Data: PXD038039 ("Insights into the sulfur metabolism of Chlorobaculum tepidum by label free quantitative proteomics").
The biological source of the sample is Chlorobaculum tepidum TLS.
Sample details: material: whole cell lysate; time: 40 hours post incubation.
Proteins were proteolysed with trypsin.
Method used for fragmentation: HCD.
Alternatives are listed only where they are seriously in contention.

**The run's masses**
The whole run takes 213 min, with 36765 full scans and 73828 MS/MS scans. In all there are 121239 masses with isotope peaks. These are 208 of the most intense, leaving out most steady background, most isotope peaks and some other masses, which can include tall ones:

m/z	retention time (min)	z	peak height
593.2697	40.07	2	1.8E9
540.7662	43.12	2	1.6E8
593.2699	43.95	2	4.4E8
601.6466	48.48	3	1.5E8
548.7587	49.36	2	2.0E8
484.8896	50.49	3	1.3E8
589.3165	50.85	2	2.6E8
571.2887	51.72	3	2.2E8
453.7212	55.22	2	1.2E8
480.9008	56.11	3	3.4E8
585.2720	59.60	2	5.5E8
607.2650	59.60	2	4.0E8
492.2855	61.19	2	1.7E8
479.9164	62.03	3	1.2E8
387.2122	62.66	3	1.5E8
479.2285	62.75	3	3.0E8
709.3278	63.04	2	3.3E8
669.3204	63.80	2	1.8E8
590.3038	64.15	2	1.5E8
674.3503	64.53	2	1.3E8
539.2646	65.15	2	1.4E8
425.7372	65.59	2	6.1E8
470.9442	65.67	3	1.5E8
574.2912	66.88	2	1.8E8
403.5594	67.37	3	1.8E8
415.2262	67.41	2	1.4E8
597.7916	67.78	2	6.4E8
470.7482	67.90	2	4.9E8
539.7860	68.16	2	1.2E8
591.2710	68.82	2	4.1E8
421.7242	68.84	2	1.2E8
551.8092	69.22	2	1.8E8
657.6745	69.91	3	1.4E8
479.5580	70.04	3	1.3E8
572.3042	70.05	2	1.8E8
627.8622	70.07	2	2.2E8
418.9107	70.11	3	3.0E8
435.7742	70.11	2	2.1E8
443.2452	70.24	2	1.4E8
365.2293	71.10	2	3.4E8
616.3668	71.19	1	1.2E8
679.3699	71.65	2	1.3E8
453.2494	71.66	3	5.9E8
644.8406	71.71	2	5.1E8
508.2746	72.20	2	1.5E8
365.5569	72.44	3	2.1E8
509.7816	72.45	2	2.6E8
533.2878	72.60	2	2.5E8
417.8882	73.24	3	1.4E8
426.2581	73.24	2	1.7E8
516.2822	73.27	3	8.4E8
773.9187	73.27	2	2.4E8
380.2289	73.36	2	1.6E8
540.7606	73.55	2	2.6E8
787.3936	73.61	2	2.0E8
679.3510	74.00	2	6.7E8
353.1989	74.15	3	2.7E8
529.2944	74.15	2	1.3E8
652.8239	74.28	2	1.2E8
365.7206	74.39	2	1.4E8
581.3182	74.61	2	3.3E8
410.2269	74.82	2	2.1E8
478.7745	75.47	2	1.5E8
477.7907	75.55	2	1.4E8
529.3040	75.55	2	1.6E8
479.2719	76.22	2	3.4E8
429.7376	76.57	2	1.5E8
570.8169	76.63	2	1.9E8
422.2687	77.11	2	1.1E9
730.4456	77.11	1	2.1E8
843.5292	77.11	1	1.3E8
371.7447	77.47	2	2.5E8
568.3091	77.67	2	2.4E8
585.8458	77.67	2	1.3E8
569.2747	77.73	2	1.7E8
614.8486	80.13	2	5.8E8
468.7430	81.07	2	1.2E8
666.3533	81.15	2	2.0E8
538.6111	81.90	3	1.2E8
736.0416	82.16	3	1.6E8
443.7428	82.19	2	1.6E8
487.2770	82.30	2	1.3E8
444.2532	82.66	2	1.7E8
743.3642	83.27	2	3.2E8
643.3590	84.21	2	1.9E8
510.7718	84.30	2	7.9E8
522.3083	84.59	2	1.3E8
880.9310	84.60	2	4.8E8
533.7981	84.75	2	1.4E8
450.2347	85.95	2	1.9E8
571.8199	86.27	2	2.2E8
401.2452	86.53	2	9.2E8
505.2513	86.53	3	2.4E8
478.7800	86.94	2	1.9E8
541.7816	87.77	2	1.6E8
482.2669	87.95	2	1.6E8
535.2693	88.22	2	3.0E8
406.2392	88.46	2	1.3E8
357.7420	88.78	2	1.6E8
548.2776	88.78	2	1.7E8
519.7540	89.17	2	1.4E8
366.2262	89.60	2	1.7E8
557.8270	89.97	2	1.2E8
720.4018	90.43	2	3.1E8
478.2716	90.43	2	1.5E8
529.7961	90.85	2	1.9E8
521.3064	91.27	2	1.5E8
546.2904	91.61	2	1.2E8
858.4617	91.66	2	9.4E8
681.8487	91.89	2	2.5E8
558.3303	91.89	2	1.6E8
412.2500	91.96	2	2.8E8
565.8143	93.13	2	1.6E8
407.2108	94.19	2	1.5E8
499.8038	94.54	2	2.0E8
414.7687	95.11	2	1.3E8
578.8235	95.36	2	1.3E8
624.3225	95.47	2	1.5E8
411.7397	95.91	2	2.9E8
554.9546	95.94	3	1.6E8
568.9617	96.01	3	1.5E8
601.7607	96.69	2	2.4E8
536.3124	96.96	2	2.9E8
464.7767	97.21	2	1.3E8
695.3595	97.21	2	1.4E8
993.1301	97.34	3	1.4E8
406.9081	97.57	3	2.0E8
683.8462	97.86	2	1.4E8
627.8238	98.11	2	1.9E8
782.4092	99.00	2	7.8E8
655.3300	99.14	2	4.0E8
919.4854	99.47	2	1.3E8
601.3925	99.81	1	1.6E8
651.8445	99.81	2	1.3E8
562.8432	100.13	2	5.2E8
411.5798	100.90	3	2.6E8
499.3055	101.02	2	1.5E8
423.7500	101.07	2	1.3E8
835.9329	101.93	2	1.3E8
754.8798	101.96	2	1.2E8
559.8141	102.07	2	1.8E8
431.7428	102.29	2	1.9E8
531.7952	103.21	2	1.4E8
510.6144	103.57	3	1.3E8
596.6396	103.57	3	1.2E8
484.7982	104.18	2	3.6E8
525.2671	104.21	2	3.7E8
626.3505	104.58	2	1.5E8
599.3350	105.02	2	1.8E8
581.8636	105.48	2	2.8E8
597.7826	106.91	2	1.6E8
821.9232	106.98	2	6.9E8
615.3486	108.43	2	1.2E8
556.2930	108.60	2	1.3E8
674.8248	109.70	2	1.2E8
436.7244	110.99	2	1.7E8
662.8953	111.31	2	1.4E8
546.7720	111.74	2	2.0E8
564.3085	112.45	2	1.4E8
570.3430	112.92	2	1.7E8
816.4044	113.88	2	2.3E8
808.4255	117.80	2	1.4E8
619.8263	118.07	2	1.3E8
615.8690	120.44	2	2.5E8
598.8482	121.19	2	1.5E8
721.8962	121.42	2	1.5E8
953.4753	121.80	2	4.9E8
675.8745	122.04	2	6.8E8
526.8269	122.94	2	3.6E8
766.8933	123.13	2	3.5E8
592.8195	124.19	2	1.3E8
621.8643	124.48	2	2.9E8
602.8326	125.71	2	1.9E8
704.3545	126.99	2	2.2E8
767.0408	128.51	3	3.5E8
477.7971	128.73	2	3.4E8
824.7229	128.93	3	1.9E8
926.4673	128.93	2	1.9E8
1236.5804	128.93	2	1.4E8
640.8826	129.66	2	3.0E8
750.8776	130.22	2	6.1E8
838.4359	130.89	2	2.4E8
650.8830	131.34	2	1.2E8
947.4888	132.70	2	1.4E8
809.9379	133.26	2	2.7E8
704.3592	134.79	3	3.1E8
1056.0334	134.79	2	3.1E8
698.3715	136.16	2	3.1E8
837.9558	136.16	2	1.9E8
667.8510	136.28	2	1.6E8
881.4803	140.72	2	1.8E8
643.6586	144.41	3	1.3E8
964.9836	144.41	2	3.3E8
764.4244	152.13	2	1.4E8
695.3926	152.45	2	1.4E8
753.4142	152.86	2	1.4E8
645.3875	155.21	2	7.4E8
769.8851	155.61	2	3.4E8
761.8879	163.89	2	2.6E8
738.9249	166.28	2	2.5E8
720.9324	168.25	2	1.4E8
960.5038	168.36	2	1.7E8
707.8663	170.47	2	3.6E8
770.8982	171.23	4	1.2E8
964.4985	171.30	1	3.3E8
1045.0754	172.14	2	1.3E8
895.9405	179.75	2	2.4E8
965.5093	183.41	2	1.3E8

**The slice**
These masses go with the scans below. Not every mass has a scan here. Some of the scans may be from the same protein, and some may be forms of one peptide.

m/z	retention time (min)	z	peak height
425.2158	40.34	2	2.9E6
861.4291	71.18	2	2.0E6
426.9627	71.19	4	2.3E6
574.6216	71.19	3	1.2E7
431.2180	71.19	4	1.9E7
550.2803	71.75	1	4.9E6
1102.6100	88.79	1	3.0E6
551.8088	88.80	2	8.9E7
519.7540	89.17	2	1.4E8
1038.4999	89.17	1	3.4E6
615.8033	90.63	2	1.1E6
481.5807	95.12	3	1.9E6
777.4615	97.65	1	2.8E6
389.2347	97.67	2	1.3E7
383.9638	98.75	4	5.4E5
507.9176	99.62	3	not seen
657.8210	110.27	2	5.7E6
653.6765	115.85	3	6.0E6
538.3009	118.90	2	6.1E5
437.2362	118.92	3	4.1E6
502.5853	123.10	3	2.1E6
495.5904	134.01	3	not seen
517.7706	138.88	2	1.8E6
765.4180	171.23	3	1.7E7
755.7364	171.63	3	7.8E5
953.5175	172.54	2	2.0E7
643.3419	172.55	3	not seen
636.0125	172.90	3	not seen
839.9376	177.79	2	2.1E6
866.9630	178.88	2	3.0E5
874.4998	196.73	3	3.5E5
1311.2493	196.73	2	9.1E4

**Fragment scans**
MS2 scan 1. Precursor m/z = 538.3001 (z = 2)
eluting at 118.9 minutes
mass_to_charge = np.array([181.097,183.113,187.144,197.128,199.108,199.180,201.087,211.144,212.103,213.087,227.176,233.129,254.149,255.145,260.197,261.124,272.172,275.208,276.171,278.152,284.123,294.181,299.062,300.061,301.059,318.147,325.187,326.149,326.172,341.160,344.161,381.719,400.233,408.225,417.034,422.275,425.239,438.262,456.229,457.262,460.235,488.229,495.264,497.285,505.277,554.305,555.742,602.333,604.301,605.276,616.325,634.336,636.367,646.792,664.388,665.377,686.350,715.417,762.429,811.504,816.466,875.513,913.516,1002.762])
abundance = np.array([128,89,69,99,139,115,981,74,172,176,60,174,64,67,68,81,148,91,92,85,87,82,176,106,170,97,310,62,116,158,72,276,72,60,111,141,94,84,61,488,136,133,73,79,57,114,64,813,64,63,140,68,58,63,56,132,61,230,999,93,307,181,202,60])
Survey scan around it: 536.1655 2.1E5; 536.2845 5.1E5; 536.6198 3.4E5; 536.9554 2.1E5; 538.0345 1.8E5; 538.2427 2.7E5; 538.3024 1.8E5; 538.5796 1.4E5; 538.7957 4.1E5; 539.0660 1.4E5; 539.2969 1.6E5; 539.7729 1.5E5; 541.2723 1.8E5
Peak assignments: 201.087 b2, 275.208 y2, 341.160 PGW internal, 381.719 y6^2+, 422.275 y3, 438.262 y7^2+, 488.229 PGWF internal, 616.325 PGWFK internal, 665.377 y5, 762.429 y6, 875.513 y7
Candidate peptides:
#1 AELPGWFKK - 98%

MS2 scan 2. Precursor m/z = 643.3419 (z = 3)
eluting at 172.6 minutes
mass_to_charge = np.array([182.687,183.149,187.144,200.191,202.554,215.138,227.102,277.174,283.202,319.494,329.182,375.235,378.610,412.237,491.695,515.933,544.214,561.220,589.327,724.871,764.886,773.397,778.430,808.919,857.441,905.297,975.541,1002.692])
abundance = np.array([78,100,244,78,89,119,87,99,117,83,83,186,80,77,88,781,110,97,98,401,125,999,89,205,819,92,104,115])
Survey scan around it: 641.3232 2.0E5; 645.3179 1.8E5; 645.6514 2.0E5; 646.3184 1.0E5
Peak assignments: 187.144 a2, 215.138 b2, 375.235 y3, 589.327 y5, 724.871 y12^2+, 764.886 y13-NH3^2+, 773.397 y13^2+, 808.919 y14^2+, 857.441 y15^2+
Candidate peptides:
#1 ITPAPPEQIQELVDSLR and a sodium ion in place of a proton (+21.982 Da), position not fixed by the fragments - 40%

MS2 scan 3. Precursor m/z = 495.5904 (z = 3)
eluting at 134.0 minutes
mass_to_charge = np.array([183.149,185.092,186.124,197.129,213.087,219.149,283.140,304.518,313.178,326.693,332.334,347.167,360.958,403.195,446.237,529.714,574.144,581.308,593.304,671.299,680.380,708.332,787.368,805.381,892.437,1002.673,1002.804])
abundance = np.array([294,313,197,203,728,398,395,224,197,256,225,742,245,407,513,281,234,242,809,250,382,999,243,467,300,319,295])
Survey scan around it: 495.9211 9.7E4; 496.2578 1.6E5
Peak assignments: 185.092 PD-CO internal, 186.124 GK internal, 197.129 VP internal, 213.087 PD internal, 347.167 y3, 403.195 y7^2+, 446.237 y4, 581.308 b5, 593.304 y5, 680.380 b6, 708.332 y6, 787.368 y7-H2O, 805.381 y7
Candidate peptides:
#1 FGKFTVPDFVGDR - 99%

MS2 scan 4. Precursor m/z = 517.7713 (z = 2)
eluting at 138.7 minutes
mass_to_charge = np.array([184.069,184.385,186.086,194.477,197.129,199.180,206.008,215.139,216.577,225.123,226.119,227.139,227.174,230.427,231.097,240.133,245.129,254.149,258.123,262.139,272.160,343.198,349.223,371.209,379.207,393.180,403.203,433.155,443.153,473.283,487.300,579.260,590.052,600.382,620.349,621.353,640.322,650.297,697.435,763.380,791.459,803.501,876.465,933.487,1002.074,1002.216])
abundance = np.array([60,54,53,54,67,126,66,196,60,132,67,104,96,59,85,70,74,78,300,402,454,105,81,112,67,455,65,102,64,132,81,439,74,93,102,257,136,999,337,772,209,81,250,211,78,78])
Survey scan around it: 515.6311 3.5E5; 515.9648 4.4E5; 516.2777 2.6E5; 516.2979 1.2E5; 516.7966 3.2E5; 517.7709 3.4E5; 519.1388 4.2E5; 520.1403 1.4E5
Peak assignments: 199.180 LL-CO internal, 227.174 LL internal, 254.149 b3-H2O, 258.123 AW internal, 262.139 y2, 272.160 b3, 371.209 LAW internal, 393.180 y3, 433.155 WMD internal, 579.260 y4, 650.297 y5, 763.380 y6, 876.465 y7, 933.487 y8
Candidate peptides:
#1 TGLLAWMDK - 99%

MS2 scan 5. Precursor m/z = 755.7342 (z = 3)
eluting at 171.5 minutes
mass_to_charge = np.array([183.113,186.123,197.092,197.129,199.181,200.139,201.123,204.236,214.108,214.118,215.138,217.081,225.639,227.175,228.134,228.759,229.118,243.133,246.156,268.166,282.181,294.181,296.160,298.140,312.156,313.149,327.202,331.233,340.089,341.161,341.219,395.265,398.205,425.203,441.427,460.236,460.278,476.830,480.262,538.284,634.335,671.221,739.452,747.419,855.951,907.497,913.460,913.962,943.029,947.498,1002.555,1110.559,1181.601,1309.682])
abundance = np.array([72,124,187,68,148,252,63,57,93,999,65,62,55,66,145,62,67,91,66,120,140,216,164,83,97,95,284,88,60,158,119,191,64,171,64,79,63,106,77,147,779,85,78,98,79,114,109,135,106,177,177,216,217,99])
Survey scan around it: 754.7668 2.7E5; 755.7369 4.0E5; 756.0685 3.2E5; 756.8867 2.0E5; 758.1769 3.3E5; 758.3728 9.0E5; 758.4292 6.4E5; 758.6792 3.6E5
Peak assignments: 183.113 TV-H2O internal, 186.123 a2, 197.092 b2-NH3, 199.181 LI-CO internal, 200.139 KA internal, 201.123 TV internal, 214.118 b2, 215.138 EL-CO internal, 217.081 DT internal, 227.175 LI internal, 228.134 NL internal, 229.118 ID internal, 243.133 EL internal, 268.166 LPG internal, 294.181 y2, 327.202 b3, 341.161 PGW internal, 341.219 NLI internal, 480.262 y3, 538.284 b5-NH3, 634.335 y5, 747.419 y6, 855.951 y15^2+, 913.460 y16^2+, 913.962 y16^2+ 13C, 947.498 y8, 1110.559 y9, 1181.601 y10, 1309.682 y11
Candidate peptides:
#1 VNLIDTVSNKAYAELPGWFK - 99%

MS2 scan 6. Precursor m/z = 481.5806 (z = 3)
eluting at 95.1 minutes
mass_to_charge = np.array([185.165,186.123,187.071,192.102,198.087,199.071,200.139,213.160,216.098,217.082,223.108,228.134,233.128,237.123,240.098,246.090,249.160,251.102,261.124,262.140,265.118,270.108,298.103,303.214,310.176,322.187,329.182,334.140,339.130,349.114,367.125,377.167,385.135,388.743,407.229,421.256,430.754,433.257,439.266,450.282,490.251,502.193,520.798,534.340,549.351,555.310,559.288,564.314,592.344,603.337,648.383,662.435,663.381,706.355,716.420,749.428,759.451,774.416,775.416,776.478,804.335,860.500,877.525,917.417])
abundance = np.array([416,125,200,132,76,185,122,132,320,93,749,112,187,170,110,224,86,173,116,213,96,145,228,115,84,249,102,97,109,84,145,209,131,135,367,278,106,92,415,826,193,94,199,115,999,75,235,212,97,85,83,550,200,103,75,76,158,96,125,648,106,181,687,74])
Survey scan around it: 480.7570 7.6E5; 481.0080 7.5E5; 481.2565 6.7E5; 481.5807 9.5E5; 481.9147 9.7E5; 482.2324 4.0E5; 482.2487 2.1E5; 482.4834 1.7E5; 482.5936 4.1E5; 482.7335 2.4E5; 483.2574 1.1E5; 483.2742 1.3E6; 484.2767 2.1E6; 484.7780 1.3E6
Peak assignments: 185.165 LV-CO internal, 187.071 b2, 198.087 TN-H2O internal, 199.071 ES-H2O internal, 200.139 NL-CO internal, 213.160 LV internal, 216.098 TN internal, 217.082 ES internal, 223.108 SY-CO internal, 228.134 NL internal, 237.123 YT-CO internal, 251.102 SY internal, 265.118 YT internal, 298.103 b3-H2O, 303.214 y2, 329.182 TNL internal, 385.135 b4-H2O, 388.743 y6^2+, 430.754 y7-NH3^2+, 433.257 y3-NH3, 439.266 y7^2+, 450.282 y3, 520.798 y8^2+, 549.351 y4, 555.310 y9-H2O^2+, 564.314 y9^2+, 662.435 y5, 759.451 y6-NH3, 776.478 y6, 860.500 y7-NH3, 877.525 y7
Candidate peptides:
#1 EGESYTNLVFRK - 99%

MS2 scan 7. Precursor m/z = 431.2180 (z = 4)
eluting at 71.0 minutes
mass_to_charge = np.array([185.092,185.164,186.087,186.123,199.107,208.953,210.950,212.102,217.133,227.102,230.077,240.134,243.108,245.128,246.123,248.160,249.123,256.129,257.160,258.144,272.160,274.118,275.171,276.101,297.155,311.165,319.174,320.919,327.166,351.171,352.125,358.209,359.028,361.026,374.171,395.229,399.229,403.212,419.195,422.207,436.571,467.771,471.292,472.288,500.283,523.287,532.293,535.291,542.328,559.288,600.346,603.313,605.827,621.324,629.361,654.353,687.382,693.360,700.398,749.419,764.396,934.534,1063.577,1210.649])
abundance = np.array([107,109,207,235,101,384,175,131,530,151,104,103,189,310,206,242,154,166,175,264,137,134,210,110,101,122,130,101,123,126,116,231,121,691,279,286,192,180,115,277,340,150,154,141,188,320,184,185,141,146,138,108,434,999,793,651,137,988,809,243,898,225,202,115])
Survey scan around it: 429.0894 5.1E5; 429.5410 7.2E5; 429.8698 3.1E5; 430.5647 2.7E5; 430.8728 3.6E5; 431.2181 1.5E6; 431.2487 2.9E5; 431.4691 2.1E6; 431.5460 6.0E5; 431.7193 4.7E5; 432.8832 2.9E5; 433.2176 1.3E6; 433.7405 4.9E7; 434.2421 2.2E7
Peak assignments: 186.087 b2, 230.077 GGD internal, 243.108 b3, 248.160 y2, 311.165 y5^2+, 374.171 PFE internal, 395.229 y3, 436.571 y11^3+, 467.771 y8^2+, 523.287 y9-H2O^2+, 532.293 y9^2+, 559.288 PFEGK internal, 603.313 y5-H2O, 605.827 y10^2+, 621.324 y5, 654.353 y11^2+, 687.382 PFEGKK internal, 749.419 y6, 934.534 y8, 1063.577 y9, 1210.649 y10
Candidate peptides:
#1 ANGGDPFEGKKPEFTK - 99%

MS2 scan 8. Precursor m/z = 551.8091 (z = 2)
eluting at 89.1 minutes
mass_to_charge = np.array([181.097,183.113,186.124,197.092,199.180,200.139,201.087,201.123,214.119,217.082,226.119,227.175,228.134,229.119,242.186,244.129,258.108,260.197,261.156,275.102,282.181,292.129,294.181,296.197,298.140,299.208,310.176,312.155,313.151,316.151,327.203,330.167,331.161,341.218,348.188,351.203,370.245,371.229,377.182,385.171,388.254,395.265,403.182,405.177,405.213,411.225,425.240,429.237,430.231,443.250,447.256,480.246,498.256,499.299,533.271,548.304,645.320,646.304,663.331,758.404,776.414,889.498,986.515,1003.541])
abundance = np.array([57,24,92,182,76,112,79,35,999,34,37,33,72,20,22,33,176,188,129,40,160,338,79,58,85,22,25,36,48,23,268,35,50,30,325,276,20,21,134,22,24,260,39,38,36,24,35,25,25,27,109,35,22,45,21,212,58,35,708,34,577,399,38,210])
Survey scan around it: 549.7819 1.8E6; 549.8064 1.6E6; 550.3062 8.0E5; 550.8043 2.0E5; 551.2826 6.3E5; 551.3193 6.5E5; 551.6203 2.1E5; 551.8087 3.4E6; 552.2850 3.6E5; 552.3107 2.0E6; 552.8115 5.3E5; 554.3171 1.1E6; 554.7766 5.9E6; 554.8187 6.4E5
Peak assignments: 183.113 TV-H2O internal, 186.124 a2, 197.092 b2-NH3, 199.180 LI-CO internal, 200.139 NL-CO internal, 201.123 TV internal, 214.119 b2, 217.082 DT internal, 227.175 LI internal, 228.134 NL internal, 229.119 ID internal, 244.129 y2-NH3, 261.156 y2, 298.140 DTV-H2O internal, 299.208 a3, 310.176 b3-NH3, 312.155 IDT-H2O internal, 316.151 DTV internal, 327.203 b3, 330.167 IDT internal, 331.161 y3-NH3, 341.218 NLI internal, 348.188 y3, 403.182 DTVS internal, 429.237 IDTV internal, 430.231 y4-NH3, 443.250 LIDT internal, 447.256 y4, 548.304 y5, 645.320 y6-H2O, 646.304 y6-NH3, 663.331 y6, 758.404 y7-H2O, 776.414 y7, 889.498 y8, 986.515 y9-NH3, 1003.541 y9
Candidate peptides:
#1 VNLIDTVSNK - 99%

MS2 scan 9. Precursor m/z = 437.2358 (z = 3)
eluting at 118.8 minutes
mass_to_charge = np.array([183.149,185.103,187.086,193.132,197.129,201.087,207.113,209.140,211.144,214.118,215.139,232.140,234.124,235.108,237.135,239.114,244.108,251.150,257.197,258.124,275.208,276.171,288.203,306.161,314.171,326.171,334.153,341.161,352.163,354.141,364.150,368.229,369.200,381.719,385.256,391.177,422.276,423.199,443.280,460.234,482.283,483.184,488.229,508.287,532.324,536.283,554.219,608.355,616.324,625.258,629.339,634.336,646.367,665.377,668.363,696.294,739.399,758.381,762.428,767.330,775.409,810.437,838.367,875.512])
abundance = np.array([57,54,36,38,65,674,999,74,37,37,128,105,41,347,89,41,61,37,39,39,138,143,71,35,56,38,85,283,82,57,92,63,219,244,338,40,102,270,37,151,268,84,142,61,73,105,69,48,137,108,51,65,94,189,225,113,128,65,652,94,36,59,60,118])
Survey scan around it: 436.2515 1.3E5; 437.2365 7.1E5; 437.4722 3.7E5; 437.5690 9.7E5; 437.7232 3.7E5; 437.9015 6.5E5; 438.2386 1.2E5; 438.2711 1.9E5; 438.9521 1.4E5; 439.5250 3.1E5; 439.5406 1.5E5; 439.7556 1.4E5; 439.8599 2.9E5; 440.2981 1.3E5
Compared with scan 1, this peptide measures about 234.10 Da heavier. The two peak together, so the shorter may have broken off the longer in the ion source. Recurring here: that scan's y2, y3, y5, y6, y6^2+ and y7.
Peak assignments: 207.113 a2, 235.108 b2, 257.197 y2-H2O, 275.208 y2, 314.171 AEL internal, 341.161 PGW internal, 364.150 YAE internal, 381.719 y6^2+, 391.177 GWF internal, 422.276 y3, 488.229 PGWF internal, 608.355 y4, 616.324 PGWFK internal, 665.377 y5, 762.428 y6, 875.512 y7
Candidate peptides:
#1 AYAELPGWFKK - 99%
Probably co-isolated: HVDALENFPLR, 3+, precursor 437.57. Ions: 237.135 b2, 288.203 y2, 352.163 b3, 385.256 y3, 423.199 b4, 532.324 y4, 536.283 b5, 646.367 y5, 775.409 y6

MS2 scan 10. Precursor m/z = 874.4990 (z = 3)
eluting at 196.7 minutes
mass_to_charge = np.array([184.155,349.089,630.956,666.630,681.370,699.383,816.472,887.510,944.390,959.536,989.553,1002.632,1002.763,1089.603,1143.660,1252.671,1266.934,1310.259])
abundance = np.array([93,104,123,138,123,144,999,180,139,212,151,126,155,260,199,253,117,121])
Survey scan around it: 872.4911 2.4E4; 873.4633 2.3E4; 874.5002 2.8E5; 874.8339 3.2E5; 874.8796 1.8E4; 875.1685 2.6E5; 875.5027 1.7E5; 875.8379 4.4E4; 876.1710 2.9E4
Peak assignments: 681.370 b7-H2O, 699.383 b7, 816.472 y8, 887.510 y9, 959.536 b9, 1089.603 y11, 1143.660 b11, 1252.671 y12
Candidate peptides:
#1 ISAGWALIFIALLYTTAPAIAAFAR - 90%

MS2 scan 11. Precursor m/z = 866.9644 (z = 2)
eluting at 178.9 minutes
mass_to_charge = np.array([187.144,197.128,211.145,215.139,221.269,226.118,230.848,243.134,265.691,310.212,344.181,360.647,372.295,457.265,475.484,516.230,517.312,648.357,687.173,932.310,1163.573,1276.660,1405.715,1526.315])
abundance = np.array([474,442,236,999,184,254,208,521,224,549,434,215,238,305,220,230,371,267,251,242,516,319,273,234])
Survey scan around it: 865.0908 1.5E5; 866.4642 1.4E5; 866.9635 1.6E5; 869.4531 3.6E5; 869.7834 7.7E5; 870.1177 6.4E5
Peak assignments: 187.144 a2, 197.128 b2-H2O, 215.139 b2, 243.134 LE internal, 310.212 b3-H2O, 344.181 TLE internal, 457.265 b4, 517.312 y4, 648.357 y5, 1163.573 y10, 1276.660 y11, 1405.715 y12
Candidate peptides:
#1 ITLEISDEALMWLAK - 90%

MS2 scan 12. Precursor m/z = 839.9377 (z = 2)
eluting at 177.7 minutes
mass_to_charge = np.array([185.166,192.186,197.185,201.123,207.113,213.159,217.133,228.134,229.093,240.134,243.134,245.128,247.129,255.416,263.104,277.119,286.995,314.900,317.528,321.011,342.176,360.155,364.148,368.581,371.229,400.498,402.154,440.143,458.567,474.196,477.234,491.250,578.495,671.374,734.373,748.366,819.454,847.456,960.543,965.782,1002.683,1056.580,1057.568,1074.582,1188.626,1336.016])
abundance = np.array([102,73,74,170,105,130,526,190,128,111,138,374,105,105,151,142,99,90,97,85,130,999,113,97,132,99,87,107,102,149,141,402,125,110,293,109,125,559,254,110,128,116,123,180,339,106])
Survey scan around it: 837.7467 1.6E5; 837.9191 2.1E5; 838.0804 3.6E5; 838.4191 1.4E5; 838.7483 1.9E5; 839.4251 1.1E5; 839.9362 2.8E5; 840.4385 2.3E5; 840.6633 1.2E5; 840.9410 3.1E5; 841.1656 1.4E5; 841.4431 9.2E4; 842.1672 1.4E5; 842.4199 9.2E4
Peak assignments: 240.134 b2-H2O, 247.129 y2, 342.176 INN internal, 360.155 PFD internal, 364.148 SFE internal, 371.229 b3, 474.196 NPFD internal, 477.234 ELSF internal, 491.250 y4, 734.373 b6, 847.456 b7, 960.543 b8, 1056.580 b9-H2O, 1074.582 b9, 1188.626 b10
Candidate peptides:
#1 KELSFEIINNPFDL - 99%

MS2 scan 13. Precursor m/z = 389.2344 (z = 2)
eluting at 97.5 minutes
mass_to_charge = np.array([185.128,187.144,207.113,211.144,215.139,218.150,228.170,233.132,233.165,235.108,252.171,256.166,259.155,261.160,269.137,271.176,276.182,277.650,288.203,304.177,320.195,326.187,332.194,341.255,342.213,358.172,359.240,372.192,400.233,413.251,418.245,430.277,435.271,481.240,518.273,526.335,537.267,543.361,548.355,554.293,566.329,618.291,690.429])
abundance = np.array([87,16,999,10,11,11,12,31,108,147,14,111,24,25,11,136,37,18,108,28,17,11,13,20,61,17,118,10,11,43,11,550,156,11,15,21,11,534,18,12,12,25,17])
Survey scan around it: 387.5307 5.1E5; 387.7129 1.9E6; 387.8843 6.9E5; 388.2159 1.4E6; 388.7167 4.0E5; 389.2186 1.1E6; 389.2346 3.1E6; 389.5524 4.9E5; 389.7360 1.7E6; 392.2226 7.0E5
Peak assignments: 185.128 IA internal, 207.113 a2, 233.165 FI-CO internal, 235.108 b2, 256.166 IAA internal, 261.160 FI internal, 271.176 y2-NH3, 288.203 y2, 320.195 a3, 332.194 FIA internal, 342.213 y3-NH3, 359.240 y3, 413.251 y4-NH3, 430.277 y4, 526.335 y5-NH3, 543.361 y5, 690.429 y6
Candidate peptides:
#1 SFIAAIR - 99%

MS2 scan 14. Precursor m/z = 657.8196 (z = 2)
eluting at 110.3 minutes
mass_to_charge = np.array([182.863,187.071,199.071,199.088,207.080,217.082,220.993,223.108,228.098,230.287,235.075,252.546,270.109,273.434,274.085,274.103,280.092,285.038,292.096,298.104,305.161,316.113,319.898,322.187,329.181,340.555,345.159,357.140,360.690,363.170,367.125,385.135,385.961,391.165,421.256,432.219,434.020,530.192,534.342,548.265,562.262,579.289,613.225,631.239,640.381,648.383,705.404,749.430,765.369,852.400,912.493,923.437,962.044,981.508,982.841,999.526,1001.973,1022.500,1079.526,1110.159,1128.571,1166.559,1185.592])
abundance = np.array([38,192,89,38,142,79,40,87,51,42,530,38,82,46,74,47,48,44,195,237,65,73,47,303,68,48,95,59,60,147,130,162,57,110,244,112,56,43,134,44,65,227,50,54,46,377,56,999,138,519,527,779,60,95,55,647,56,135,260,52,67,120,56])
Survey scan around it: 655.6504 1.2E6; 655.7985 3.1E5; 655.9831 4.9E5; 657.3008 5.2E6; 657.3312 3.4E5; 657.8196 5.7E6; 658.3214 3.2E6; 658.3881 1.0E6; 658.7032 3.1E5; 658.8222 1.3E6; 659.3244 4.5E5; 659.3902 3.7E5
Relative to scan 6, this peptide measures about 128.10 Da lighter. Recurring here: scan 6's b2. Shifted by that mass: scan 6's y3 to 322.187 (y2 here), y4 to 421.256 (y3 here), y5 to 534.342 (y4 here), y6 to 648.383 (y5 here), y7 to 749.430 (y6 here).
Peak assignments: 187.071 b2, 199.071 ES-H2O internal, 217.082 ES internal, 274.103 GES internal, 298.104 b3-H2O, 305.161 y2-NH3, 316.113 b3, 322.187 y2, 329.181 TNL internal, 385.135 b4-H2O, 421.256 y3, 534.342 y4, 648.383 y5, 749.430 y6, 912.493 y7, 981.508 y8-H2O, 999.526 y8, 1128.571 y9, 1185.592 y10
Candidate peptides:
#1 EGESYTNLVFR - 99%
Probably co-isolated: M[Oxidation]SGVASWFQER, 2+, precursor 657.30. Ions: 235.075 b2, 292.096 b3, 391.165 b4, 432.219 y3, 579.289 y4, 765.369 y5, 852.400 y6, 923.437 y7, 1022.500 y8, 1079.526 y9, 1166.559 y10

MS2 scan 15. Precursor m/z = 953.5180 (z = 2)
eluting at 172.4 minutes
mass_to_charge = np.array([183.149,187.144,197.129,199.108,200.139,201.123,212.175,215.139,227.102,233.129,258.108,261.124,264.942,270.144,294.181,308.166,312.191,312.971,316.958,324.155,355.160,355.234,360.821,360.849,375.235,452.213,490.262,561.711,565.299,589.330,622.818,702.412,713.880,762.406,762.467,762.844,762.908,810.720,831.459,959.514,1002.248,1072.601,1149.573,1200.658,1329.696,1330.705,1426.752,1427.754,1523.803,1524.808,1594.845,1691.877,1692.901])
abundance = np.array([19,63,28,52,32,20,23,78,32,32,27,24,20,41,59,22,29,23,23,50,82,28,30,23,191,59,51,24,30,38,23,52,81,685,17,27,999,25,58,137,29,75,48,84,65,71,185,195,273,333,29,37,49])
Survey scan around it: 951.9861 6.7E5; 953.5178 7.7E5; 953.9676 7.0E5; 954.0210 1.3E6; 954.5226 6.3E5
Peak assignments: 187.144 a2, 197.129 b2-H2O, 199.108 TP internal, 201.123 SL internal, 215.139 b2, 227.102 PE internal, 258.108 EQ internal, 270.144 TPA internal, 294.181 b3-H2O, 312.191 b3, 324.155 PPE internal, 355.160 PEQ internal, 375.235 y3, 452.213 PPEQ internal, 490.262 y4, 565.299 PPEQI internal, 589.330 y5, 702.412 y6, 713.880 y12^2+, 762.406 y13^2+, 762.908 y13^2+ 13C, 831.459 y7, 959.514 y8, 1072.601 y9, 1200.658 y10, 1329.696 y11, 1330.705 y11 13C, 1426.752 y12, 1427.754 y12 13C, 1523.803 y13, 1524.808 y13 13C, 1594.845 y14
Candidate peptides:
#1 ITPAPPEQIQELVDSLR - 99%

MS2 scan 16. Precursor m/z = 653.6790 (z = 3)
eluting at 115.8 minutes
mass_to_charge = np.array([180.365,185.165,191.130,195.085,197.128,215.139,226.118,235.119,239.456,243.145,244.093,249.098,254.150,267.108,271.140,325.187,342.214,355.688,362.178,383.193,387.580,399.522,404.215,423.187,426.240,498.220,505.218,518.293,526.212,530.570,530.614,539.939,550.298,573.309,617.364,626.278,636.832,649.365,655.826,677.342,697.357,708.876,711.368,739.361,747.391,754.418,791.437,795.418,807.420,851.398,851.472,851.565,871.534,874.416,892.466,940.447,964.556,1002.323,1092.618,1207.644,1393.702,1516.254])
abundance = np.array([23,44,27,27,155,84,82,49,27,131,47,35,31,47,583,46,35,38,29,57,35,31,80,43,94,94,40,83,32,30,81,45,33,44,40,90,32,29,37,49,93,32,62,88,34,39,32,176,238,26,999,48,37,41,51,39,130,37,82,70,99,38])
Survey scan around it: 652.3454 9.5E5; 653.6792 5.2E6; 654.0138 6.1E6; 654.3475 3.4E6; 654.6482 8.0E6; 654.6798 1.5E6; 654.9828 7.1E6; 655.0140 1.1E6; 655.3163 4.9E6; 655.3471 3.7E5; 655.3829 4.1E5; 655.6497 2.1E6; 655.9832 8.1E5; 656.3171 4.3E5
Peak assignments: 197.128 VP internal, 215.139 IT internal, 235.119 PH internal, 243.145 a3, 244.093 DQ internal, 254.150 PVG internal, 271.140 b3, 383.193 PVGE internal, 426.240 y7^2+, 498.220 PVGED internal, 518.293 y4, 617.364 y5, 626.278 PVGEDQ internal, 697.357 y12^2+, 754.418 y6, 795.418 y14^2+, 851.472 y7, 964.556 y8, 1092.618 y9, 1207.644 y10, 1393.702 y12
Candidate peptides:
#1 GNVVPVGEDQIPHVEITR - 99%
Probably co-isolated: VIEHAVWGM[Oxidation]LPHNNLGR, 3+, precursor 653.67. Ions: 550.298 b5, 573.309 y5, 649.365 b6, 807.420 y7, 892.466 b8

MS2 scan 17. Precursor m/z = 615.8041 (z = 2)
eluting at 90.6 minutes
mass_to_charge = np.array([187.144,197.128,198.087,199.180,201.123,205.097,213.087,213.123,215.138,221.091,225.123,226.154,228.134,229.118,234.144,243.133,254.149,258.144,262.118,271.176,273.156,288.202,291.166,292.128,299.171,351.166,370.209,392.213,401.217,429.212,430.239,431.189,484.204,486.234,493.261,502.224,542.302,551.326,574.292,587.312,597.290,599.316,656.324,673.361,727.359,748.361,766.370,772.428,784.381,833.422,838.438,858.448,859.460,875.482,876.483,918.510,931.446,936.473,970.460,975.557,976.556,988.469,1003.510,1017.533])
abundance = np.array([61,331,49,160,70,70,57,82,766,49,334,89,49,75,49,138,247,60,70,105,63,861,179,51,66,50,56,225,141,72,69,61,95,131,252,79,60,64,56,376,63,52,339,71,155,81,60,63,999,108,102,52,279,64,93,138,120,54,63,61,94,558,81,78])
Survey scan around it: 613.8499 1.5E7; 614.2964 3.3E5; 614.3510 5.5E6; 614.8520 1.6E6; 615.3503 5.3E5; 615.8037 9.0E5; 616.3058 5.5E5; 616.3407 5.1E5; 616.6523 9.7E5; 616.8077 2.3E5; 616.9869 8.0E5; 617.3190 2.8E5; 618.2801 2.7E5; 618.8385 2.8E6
Peak assignments: 205.097 GF internal, 215.138 a2, 225.123 b2-H2O, 234.144 y2, 243.133 b2, 262.118 GFG internal, 273.156 y3-H2O, 291.166 y3, 292.128 GAY internal, 392.213 y4, 429.212 b4-H2O, 486.234 b5-H2O, 493.261 y5, 656.324 y6, 727.359 y7, 766.370 y8-H2O, 784.381 y8, 931.446 y9, 970.460 y10-H2O, 988.469 y10
Candidate peptides:
#1 ELGFGAYTTGSK - 99%

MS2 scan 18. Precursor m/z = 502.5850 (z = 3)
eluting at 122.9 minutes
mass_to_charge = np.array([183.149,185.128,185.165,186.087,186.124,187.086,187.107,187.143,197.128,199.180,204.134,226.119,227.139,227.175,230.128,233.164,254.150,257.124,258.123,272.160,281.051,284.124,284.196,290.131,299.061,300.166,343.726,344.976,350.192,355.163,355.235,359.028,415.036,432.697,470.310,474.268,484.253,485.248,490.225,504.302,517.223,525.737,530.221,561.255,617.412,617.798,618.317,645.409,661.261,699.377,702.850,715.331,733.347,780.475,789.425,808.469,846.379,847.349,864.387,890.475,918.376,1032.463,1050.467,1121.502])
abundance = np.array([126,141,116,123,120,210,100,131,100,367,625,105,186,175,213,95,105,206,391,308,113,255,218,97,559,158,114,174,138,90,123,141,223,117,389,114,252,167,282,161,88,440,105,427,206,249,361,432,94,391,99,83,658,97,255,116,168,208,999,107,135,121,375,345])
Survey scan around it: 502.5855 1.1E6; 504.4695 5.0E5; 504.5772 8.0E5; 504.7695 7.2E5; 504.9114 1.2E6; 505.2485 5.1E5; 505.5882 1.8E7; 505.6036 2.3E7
Against scan 4, this peptide measures about 471.21 Da heavier. The peaks in common include that scan's b3. Moved by the same mass: scan 4's y2 to 733.347 (y7 here), y3 to 864.387 (y8 here), y4 to 1050.467 (y9 here), y5 to 1121.502 (y10 here).
Peak assignments: 185.128 LA internal, 186.124 y2-H2O, 187.107 y2-NH3, 199.180 LL-CO internal, 204.134 y2, 227.175 LL internal, 230.128 AW-CO internal, 254.150 b3-H2O, 258.123 AW internal, 272.160 b3, 284.196 GLL internal, 300.166 KNG internal, 355.235 GLLA internal, 432.697 y8^2+, 490.225 y5, 517.223 y9-NH3^2+, 525.737 y9^2+, 561.255 y10^2+, 617.798 y11^2+, 618.317 y6, 702.850 y13^2+, 715.331 y7-H2O, 733.347 y7, 846.379 y8-H2O, 864.387 y8, 1032.463 y9-H2O, 1050.467 y9, 1121.502 y10
Candidate peptides:
#1 TGLLAWMDKNGDGK - 99%

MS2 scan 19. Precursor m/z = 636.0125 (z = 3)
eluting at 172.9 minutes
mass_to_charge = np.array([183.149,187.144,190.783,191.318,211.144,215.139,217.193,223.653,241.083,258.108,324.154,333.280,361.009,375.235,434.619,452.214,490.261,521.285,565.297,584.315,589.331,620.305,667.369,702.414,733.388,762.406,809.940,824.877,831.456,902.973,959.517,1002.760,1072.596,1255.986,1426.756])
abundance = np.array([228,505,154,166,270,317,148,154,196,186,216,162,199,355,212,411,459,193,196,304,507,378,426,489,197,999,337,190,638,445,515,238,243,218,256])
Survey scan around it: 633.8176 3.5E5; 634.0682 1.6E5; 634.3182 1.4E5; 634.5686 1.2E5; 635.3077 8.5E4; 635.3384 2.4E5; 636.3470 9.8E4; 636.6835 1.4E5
Same neutral mass as scan 15, at another charge. Shared peaks include scan 15's y4, y5, y6, y7, y8, y9, y12 and y13^2+.
Peak assignments: 187.144 a2, 215.139 b2, 258.108 EQ internal, 324.154 PPE internal, 375.235 y3, 452.214 PPEQ internal, 490.261 y4, 565.297 PPEQI internal, 589.331 y5, 620.305 PAPPEQ internal, 702.414 y6, 762.406 y13^2+, 831.456 y7, 959.517 y8, 1072.596 y9, 1426.756 y12
Candidate peptides:
#1 ITPAPPEQIQELVDSLR - 99%

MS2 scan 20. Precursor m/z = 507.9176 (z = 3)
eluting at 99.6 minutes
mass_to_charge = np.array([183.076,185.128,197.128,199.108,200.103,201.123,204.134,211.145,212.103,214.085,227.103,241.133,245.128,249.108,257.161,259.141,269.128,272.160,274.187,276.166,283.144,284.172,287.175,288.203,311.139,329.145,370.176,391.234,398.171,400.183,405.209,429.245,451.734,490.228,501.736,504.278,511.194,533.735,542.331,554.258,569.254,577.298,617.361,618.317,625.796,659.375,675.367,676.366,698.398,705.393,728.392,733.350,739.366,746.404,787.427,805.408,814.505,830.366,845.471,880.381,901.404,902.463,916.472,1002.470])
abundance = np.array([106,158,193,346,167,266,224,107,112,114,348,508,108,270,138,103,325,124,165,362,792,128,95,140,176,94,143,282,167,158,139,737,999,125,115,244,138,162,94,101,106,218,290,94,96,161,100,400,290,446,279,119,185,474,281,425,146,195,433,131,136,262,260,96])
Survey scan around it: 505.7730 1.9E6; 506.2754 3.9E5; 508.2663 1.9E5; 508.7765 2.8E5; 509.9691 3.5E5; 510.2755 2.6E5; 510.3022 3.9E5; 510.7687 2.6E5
Compared with scan 18, this peptide measures about 16.00 Da heavier. Shared peaks include that scan's b3, y2, y5, y6 and y7. Moved by the same mass, divided by the ion's charge: that scan's y8 to 880.381, y9^2+ to 533.735, y10^2+ to 569.254, y11^2+ to 625.796.
Peak assignments: 204.134 y2, 272.160 b3, 490.228 y5, 501.736 y9-CH4SO^2+, 533.735 y9^2+, 569.254 y10^2+, 618.317 y6, 625.796 y11^2+, 733.350 y7, 880.381 y8, 1002.470 y9-CH4SO
Candidate peptides:
#1 TGLLAWM[Oxidation]DKNGDGK - 90%

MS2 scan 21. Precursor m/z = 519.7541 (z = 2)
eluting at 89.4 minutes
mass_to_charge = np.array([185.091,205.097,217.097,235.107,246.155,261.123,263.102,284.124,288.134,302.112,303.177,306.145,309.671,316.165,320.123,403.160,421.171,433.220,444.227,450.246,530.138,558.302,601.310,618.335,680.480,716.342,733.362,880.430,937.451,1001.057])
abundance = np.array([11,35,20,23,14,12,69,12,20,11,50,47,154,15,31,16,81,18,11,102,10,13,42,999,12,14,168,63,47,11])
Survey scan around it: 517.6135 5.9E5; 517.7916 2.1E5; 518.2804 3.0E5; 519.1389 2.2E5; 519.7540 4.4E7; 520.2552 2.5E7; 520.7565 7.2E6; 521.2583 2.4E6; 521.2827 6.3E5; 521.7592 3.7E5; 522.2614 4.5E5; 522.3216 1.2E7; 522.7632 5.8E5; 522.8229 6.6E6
Peak assignments: 205.097 GF internal, 235.107 FD-CO internal, 246.155 y2, 263.102 FD internal, 284.124 DPA internal, 288.134 b3-H2O, 303.177 y3, 306.145 b3, 309.671 y6^2+, 316.165 PAF internal, 320.123 GFD internal, 403.160 b4-H2O, 421.171 b4, 433.220 y4-NH3, 444.227 PAFGA internal, 450.246 y4, 601.310 y6-NH3, 618.335 y6, 716.342 y7-NH3, 733.362 y7, 880.430 y8, 937.451 y9
Candidate peptides:
#1 TGFDPAFGAR - 99%

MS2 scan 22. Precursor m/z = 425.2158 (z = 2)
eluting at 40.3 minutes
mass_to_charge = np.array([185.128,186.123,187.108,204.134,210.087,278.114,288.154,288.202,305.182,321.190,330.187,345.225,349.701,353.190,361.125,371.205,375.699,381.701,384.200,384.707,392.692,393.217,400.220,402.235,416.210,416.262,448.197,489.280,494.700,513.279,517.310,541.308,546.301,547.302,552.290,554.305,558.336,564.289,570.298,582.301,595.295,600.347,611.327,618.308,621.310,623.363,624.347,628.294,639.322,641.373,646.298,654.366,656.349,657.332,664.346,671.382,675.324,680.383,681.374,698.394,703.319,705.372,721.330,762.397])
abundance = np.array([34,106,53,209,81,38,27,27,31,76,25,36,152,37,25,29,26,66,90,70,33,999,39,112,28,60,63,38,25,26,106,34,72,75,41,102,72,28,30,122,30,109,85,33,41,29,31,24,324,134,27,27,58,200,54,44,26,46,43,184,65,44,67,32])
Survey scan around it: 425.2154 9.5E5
Peak assignments: 186.123 y2-H2O, 187.108 y2-NH3, 204.134 y2, 288.154 y3-NH3, 305.182 y3, 321.190 y6-CH4SO^2+, 349.701 y7-CH4SO^2+, 353.190 y6^2+, 381.701 y7^2+, 384.200 b4-CH4SO, 393.217 prec-CH4SO^2+, 402.235 y4, 416.210 prec-H2O^2+, 448.197 b4, 541.308 y5-NH3, 558.336 y5, 582.301 b6-CH4SO, 618.308 a6, 628.294 b6-H2O, 639.322 b7-CH4SO, 641.373 y6-CH4SO, 646.298 b6, 675.324 a7, 698.394 y7-CH4SO, 703.319 b7, 705.372 y6, 762.397 y7
Candidate peptides:
#1 SGM[Oxidation]RPTGK - 99%

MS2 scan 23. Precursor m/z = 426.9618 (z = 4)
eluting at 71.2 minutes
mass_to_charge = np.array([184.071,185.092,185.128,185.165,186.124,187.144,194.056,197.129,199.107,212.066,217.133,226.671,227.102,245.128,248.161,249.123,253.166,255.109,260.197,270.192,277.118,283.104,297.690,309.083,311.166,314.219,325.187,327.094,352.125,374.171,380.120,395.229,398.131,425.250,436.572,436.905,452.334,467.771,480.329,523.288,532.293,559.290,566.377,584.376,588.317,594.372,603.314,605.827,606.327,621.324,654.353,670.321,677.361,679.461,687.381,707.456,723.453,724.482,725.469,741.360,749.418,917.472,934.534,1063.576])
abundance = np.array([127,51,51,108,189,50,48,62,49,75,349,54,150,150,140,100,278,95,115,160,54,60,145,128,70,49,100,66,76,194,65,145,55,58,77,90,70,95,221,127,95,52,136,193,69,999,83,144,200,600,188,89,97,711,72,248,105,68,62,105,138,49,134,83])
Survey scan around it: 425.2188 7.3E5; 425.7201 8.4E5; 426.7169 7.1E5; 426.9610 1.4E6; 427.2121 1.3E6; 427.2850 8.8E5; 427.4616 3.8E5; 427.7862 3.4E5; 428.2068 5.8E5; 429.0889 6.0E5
Relative to scan 7, the neutral mass is about 17.02 Da lighter. Shared peaks include that scan's y6, y8, y8^2+, y9, y9^2+, y10^2+, y11^2+ and y11^3+.
Peak assignments: 212.066 N[Ammonia-loss]GG internal, 248.161 y2, 255.109 a4, 283.104 b4, 311.166 y5^2+, 314.219 GKK internal, 327.094 N[Ammonia-loss]GGD internal, 374.171 PFE internal, 380.120 b5-H2O, 395.229 y3, 398.131 b5, 436.572 y11^3+, 436.905 y11^3+ 13C, 467.771 y8^2+, 523.288 y9-H2O^2+, 532.293 y9^2+, 559.290 PFEGK internal, 603.314 y5-H2O, 605.827 y10^2+, 606.327 y10^2+ 13C, 621.324 y5, 654.353 y11^2+, 687.381 PFEGKK internal, 749.418 y6, 934.534 y8, 1063.576 y9
Candidate peptides:
#1 AN[Ammonia-loss]GGDPFEGKKPEFTK - 70%

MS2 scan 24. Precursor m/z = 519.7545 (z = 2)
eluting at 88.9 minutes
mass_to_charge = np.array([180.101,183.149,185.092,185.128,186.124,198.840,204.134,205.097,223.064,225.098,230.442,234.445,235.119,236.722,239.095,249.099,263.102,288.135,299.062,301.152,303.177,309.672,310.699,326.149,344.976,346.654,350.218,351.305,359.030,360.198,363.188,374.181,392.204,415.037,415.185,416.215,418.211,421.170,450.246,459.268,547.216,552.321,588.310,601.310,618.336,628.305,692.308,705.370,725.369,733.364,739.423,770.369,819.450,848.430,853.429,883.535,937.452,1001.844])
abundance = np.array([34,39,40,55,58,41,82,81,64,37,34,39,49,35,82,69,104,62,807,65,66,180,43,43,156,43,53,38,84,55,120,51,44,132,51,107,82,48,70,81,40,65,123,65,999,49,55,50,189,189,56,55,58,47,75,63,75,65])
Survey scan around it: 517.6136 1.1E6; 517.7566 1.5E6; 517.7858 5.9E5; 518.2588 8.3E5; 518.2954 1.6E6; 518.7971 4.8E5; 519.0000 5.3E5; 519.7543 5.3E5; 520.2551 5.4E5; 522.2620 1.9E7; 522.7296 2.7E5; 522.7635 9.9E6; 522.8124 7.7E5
Same precursor as scan 21. The peaks in common include that scan's b4, y3, y4, y6, y6^2+, y7 and y9.
Peak assignments: 288.135 b3-H2O, 303.177 y3, 309.672 y6^2+, 421.170 b4, 450.246 y4, 601.310 y6-NH3, 618.336 y6, 733.364 y7, 937.452 y9
Candidate peptides:
#1 TGFDPAFGAR - 99%

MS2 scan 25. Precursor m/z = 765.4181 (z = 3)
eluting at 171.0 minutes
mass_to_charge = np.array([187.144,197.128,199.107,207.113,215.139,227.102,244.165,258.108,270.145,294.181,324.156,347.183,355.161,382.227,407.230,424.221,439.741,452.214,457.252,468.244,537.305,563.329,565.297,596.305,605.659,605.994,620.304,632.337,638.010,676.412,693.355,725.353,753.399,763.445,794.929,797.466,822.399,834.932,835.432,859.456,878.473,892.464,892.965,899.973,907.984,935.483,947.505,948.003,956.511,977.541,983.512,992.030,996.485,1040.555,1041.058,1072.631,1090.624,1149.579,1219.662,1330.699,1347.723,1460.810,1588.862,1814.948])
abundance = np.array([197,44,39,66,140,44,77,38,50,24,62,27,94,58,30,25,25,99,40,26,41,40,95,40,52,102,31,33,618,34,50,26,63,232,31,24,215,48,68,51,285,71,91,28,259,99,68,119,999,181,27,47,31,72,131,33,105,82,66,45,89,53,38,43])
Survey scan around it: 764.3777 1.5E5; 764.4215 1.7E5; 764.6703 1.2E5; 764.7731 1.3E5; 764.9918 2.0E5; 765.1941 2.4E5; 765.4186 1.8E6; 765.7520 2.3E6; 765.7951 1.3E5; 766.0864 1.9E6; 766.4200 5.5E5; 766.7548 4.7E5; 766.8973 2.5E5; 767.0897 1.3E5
Against scan 15, the neutral mass is about 388.21 Da heavier. Shared peaks include scan 15's b2. Moved by the same mass: that scan's y3 to 763.445 (y6 here), y4 to 878.473 (y7 here), y5 to 977.541 (y8 here), y6 to 1090.624 (y9 here), y7 to 1219.662 (y10 here).
Peak assignments: 187.144 a2, 197.128 b2-H2O, 199.107 TP internal, 215.139 b2, 227.102 PE internal, 244.165 y2, 258.108 EQ internal, 270.145 TPA internal, 294.181 b3-H2O, 324.156 PPE internal, 355.161 PEQ internal, 382.227 y6^2+, 407.230 y3, 439.741 y7^2+, 452.214 PPEQ internal, 468.244 PEQI internal, 537.305 y9-NH3^2+, 563.329 y4, 565.297 PPEQI internal, 596.305 PEQIQ internal, 620.304 PAPPEQ internal, 676.412 y5, 693.355 PPEQIQ internal, 763.445 y6, 794.929 y13^2+, 859.456 y14^2+, 878.473 y7, 907.984 y15^2+, 948.003 y16-NH3^2+, 956.511 y16^2+, 977.541 y8, 983.512 y17-NH3^2+, 992.030 y17^2+, 1040.555 y18^2+, 1041.058 y18^2+ 13C, 1090.624 y9, 1219.662 y10, 1330.699 y11-NH3, 1347.723 y11, 1460.810 y12, 1588.862 y13, 1814.948 y15
Candidate peptides:
#1 ITPAPPEQIQELVDSLRYPK - 99%

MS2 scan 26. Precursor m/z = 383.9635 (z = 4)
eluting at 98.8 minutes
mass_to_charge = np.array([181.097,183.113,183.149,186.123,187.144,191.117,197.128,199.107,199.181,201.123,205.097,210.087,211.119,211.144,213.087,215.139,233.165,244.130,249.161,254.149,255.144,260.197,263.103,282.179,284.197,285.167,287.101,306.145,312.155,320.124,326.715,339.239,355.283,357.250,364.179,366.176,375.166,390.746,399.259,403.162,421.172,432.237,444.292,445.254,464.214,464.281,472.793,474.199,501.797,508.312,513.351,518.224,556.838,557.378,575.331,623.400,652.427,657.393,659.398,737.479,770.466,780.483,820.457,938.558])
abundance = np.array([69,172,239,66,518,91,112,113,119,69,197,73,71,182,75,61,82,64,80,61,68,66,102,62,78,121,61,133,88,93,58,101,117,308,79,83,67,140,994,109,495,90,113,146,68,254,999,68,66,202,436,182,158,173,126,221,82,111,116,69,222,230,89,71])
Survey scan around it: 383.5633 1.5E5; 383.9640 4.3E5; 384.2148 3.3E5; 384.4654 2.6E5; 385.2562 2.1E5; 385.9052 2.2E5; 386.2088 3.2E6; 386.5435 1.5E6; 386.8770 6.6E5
Against scan 21, this peptide measures about 494.33 Da heavier. Recurring here: scan 21's b3 and b4. Moved by the same mass, divided by the ion's charge: scan 21's y6^2+ to 556.838 (y10^2+ here).
Peak assignments: 183.149 PL-CO internal, 205.097 GF internal, 211.144 PL internal, 213.087 DP internal, 263.103 FD internal, 285.167 GAR internal, 306.145 b3, 320.124 GFD internal, 326.715 y5-NH3^2+, 339.239 PLK internal, 390.746 y7-NH3^2+, 399.259 y7^2+, 403.162 b4-H2O, 421.172 b4, 432.237 FGAR internal, 464.281 y8-NH3^2+, 472.793 y8^2+, 508.312 y9^2+, 513.351 y4, 518.224 b5, 556.838 y10^2+, 652.427 y5-NH3, 780.483 y7-NH3
Candidate peptides:
#1 TGFDPAFGARPLKR - 90%

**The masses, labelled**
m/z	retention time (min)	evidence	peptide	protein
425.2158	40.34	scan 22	SGM[Oxidation]RPTGK	trpS
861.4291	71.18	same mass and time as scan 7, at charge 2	ANGGDPFEGKKPEFTK	Sodium:solute symporter family protein (Q8KBI1)
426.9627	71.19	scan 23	AN[Ammonia-loss]GGDPFEGKKPEFTK (uncertain)	Sodium:solute symporter family protein (Q8KBI1), if the peptide is right
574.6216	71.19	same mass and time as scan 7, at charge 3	ANGGDPFEGKKPEFTK	Sodium:solute symporter family protein (Q8KBI1)
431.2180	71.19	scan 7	ANGGDPFEGKKPEFTK	Sodium:solute symporter family protein (Q8KBI1)
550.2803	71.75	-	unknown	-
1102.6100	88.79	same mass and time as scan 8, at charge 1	VNLIDTVSNK	Sodium:solute symporter family protein (Q8KBI1)
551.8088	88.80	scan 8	VNLIDTVSNK	Sodium:solute symporter family protein (Q8KBI1)
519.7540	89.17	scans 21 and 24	TGFDPAFGAR	clpB1
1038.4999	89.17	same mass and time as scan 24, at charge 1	TGFDPAFGAR	clpB1
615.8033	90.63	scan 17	ELGFGAYTTGSK	Sodium:solute symporter family protein (Q8KBI1)
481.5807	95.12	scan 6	EGESYTNLVFRK	Uncharacterized protein (Q8KF45)
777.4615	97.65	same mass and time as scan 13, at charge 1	SFIAAIR	Uncharacterized protein (Q8KF45)
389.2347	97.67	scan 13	SFIAAIR	Uncharacterized protein (Q8KF45)
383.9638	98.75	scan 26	TGFDPAFGARPLKR	clpB1
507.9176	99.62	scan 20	TGLLAWM[Oxidation]DKNGDGK	Sodium:solute symporter family protein (Q8KBI1)
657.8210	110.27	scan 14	EGESYTNLVFR	Uncharacterized protein (Q8KF45)
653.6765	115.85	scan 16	GNVVPVGEDQIPHVEITR	trpS
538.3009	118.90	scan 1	AELPGWFKK	Sodium:solute symporter family protein (Q8KBI1)
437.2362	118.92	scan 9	AYAELPGWFKK	Sodium:solute symporter family protein (Q8KBI1)
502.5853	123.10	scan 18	TGLLAWMDKNGDGK	Sodium:solute symporter family protein (Q8KBI1)
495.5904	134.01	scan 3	FGKFTVPDFVGDR	Sodium:solute symporter family protein (Q8KBI1)
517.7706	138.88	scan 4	TGLLAWMDK	Sodium:solute symporter family protein (Q8KBI1)
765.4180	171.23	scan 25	ITPAPPEQIQELVDSLRYPK	Sodium:solute symporter family protein (Q8KBI1)
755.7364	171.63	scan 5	VNLIDTVSNKAYAELPGWFK	Sodium:solute symporter family protein (Q8KBI1)
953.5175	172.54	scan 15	ITPAPPEQIQELVDSLR	Sodium:solute symporter family protein (Q8KBI1)
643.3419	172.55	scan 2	ITPAPPEQIQELVDSLR plus a sodium ion in place of a proton (+21.982 Da), site not determined (only a guess)	Sodium:solute symporter family protein (Q8KBI1), if the peptide is right
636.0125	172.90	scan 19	ITPAPPEQIQELVDSLR	Sodium:solute symporter family protein (Q8KBI1)
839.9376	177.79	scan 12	KELSFEIINNPFDL	Uncharacterized protein (Q8KF45)
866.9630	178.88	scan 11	ITLEISDEALMWLAK	clpB1
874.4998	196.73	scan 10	ISAGWALIFIALLYTTAPAIAAFAR	Sodium:solute symporter family protein (Q8KBI1)
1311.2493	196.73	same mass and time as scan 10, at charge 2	ISAGWALIFIALLYTTAPAIAAFAR	Sodium:solute symporter family protein (Q8KBI1)

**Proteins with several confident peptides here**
- Scans 1, 3, 4, 5, 7, 8, 9, 10, 15, 17, 18, 19, 20 and 25: 12 peptides of Sodium:solute symporter family protein (CT1806, Q8KBI1). These scans cover residues 98-110, 230-241, 278-323, 327-340, 348-363 and 567-586 of its 594 residues. Scans 2 and 23 may belong here too.
- Scans 6, 12, 13 and 14: 4 peptides of Uncharacterized protein (CT0487, Q8KF45). These scans cover residues 3-9, 60-71 and 115-128 of its 128 residues.
- Scans 11, 21, 24 and 26: 3 peptides of Probable chaperone protein ClpB 1 (clpB1, Q8KG79). These scans cover residues 371-399 of its 438 residues.
- Scans 16 and 22: 2 peptides of Tryptophan--tRNA ligase (trpS, Q8KGF5). These scans cover residues 8-15 and 150-167 of its 344 residues.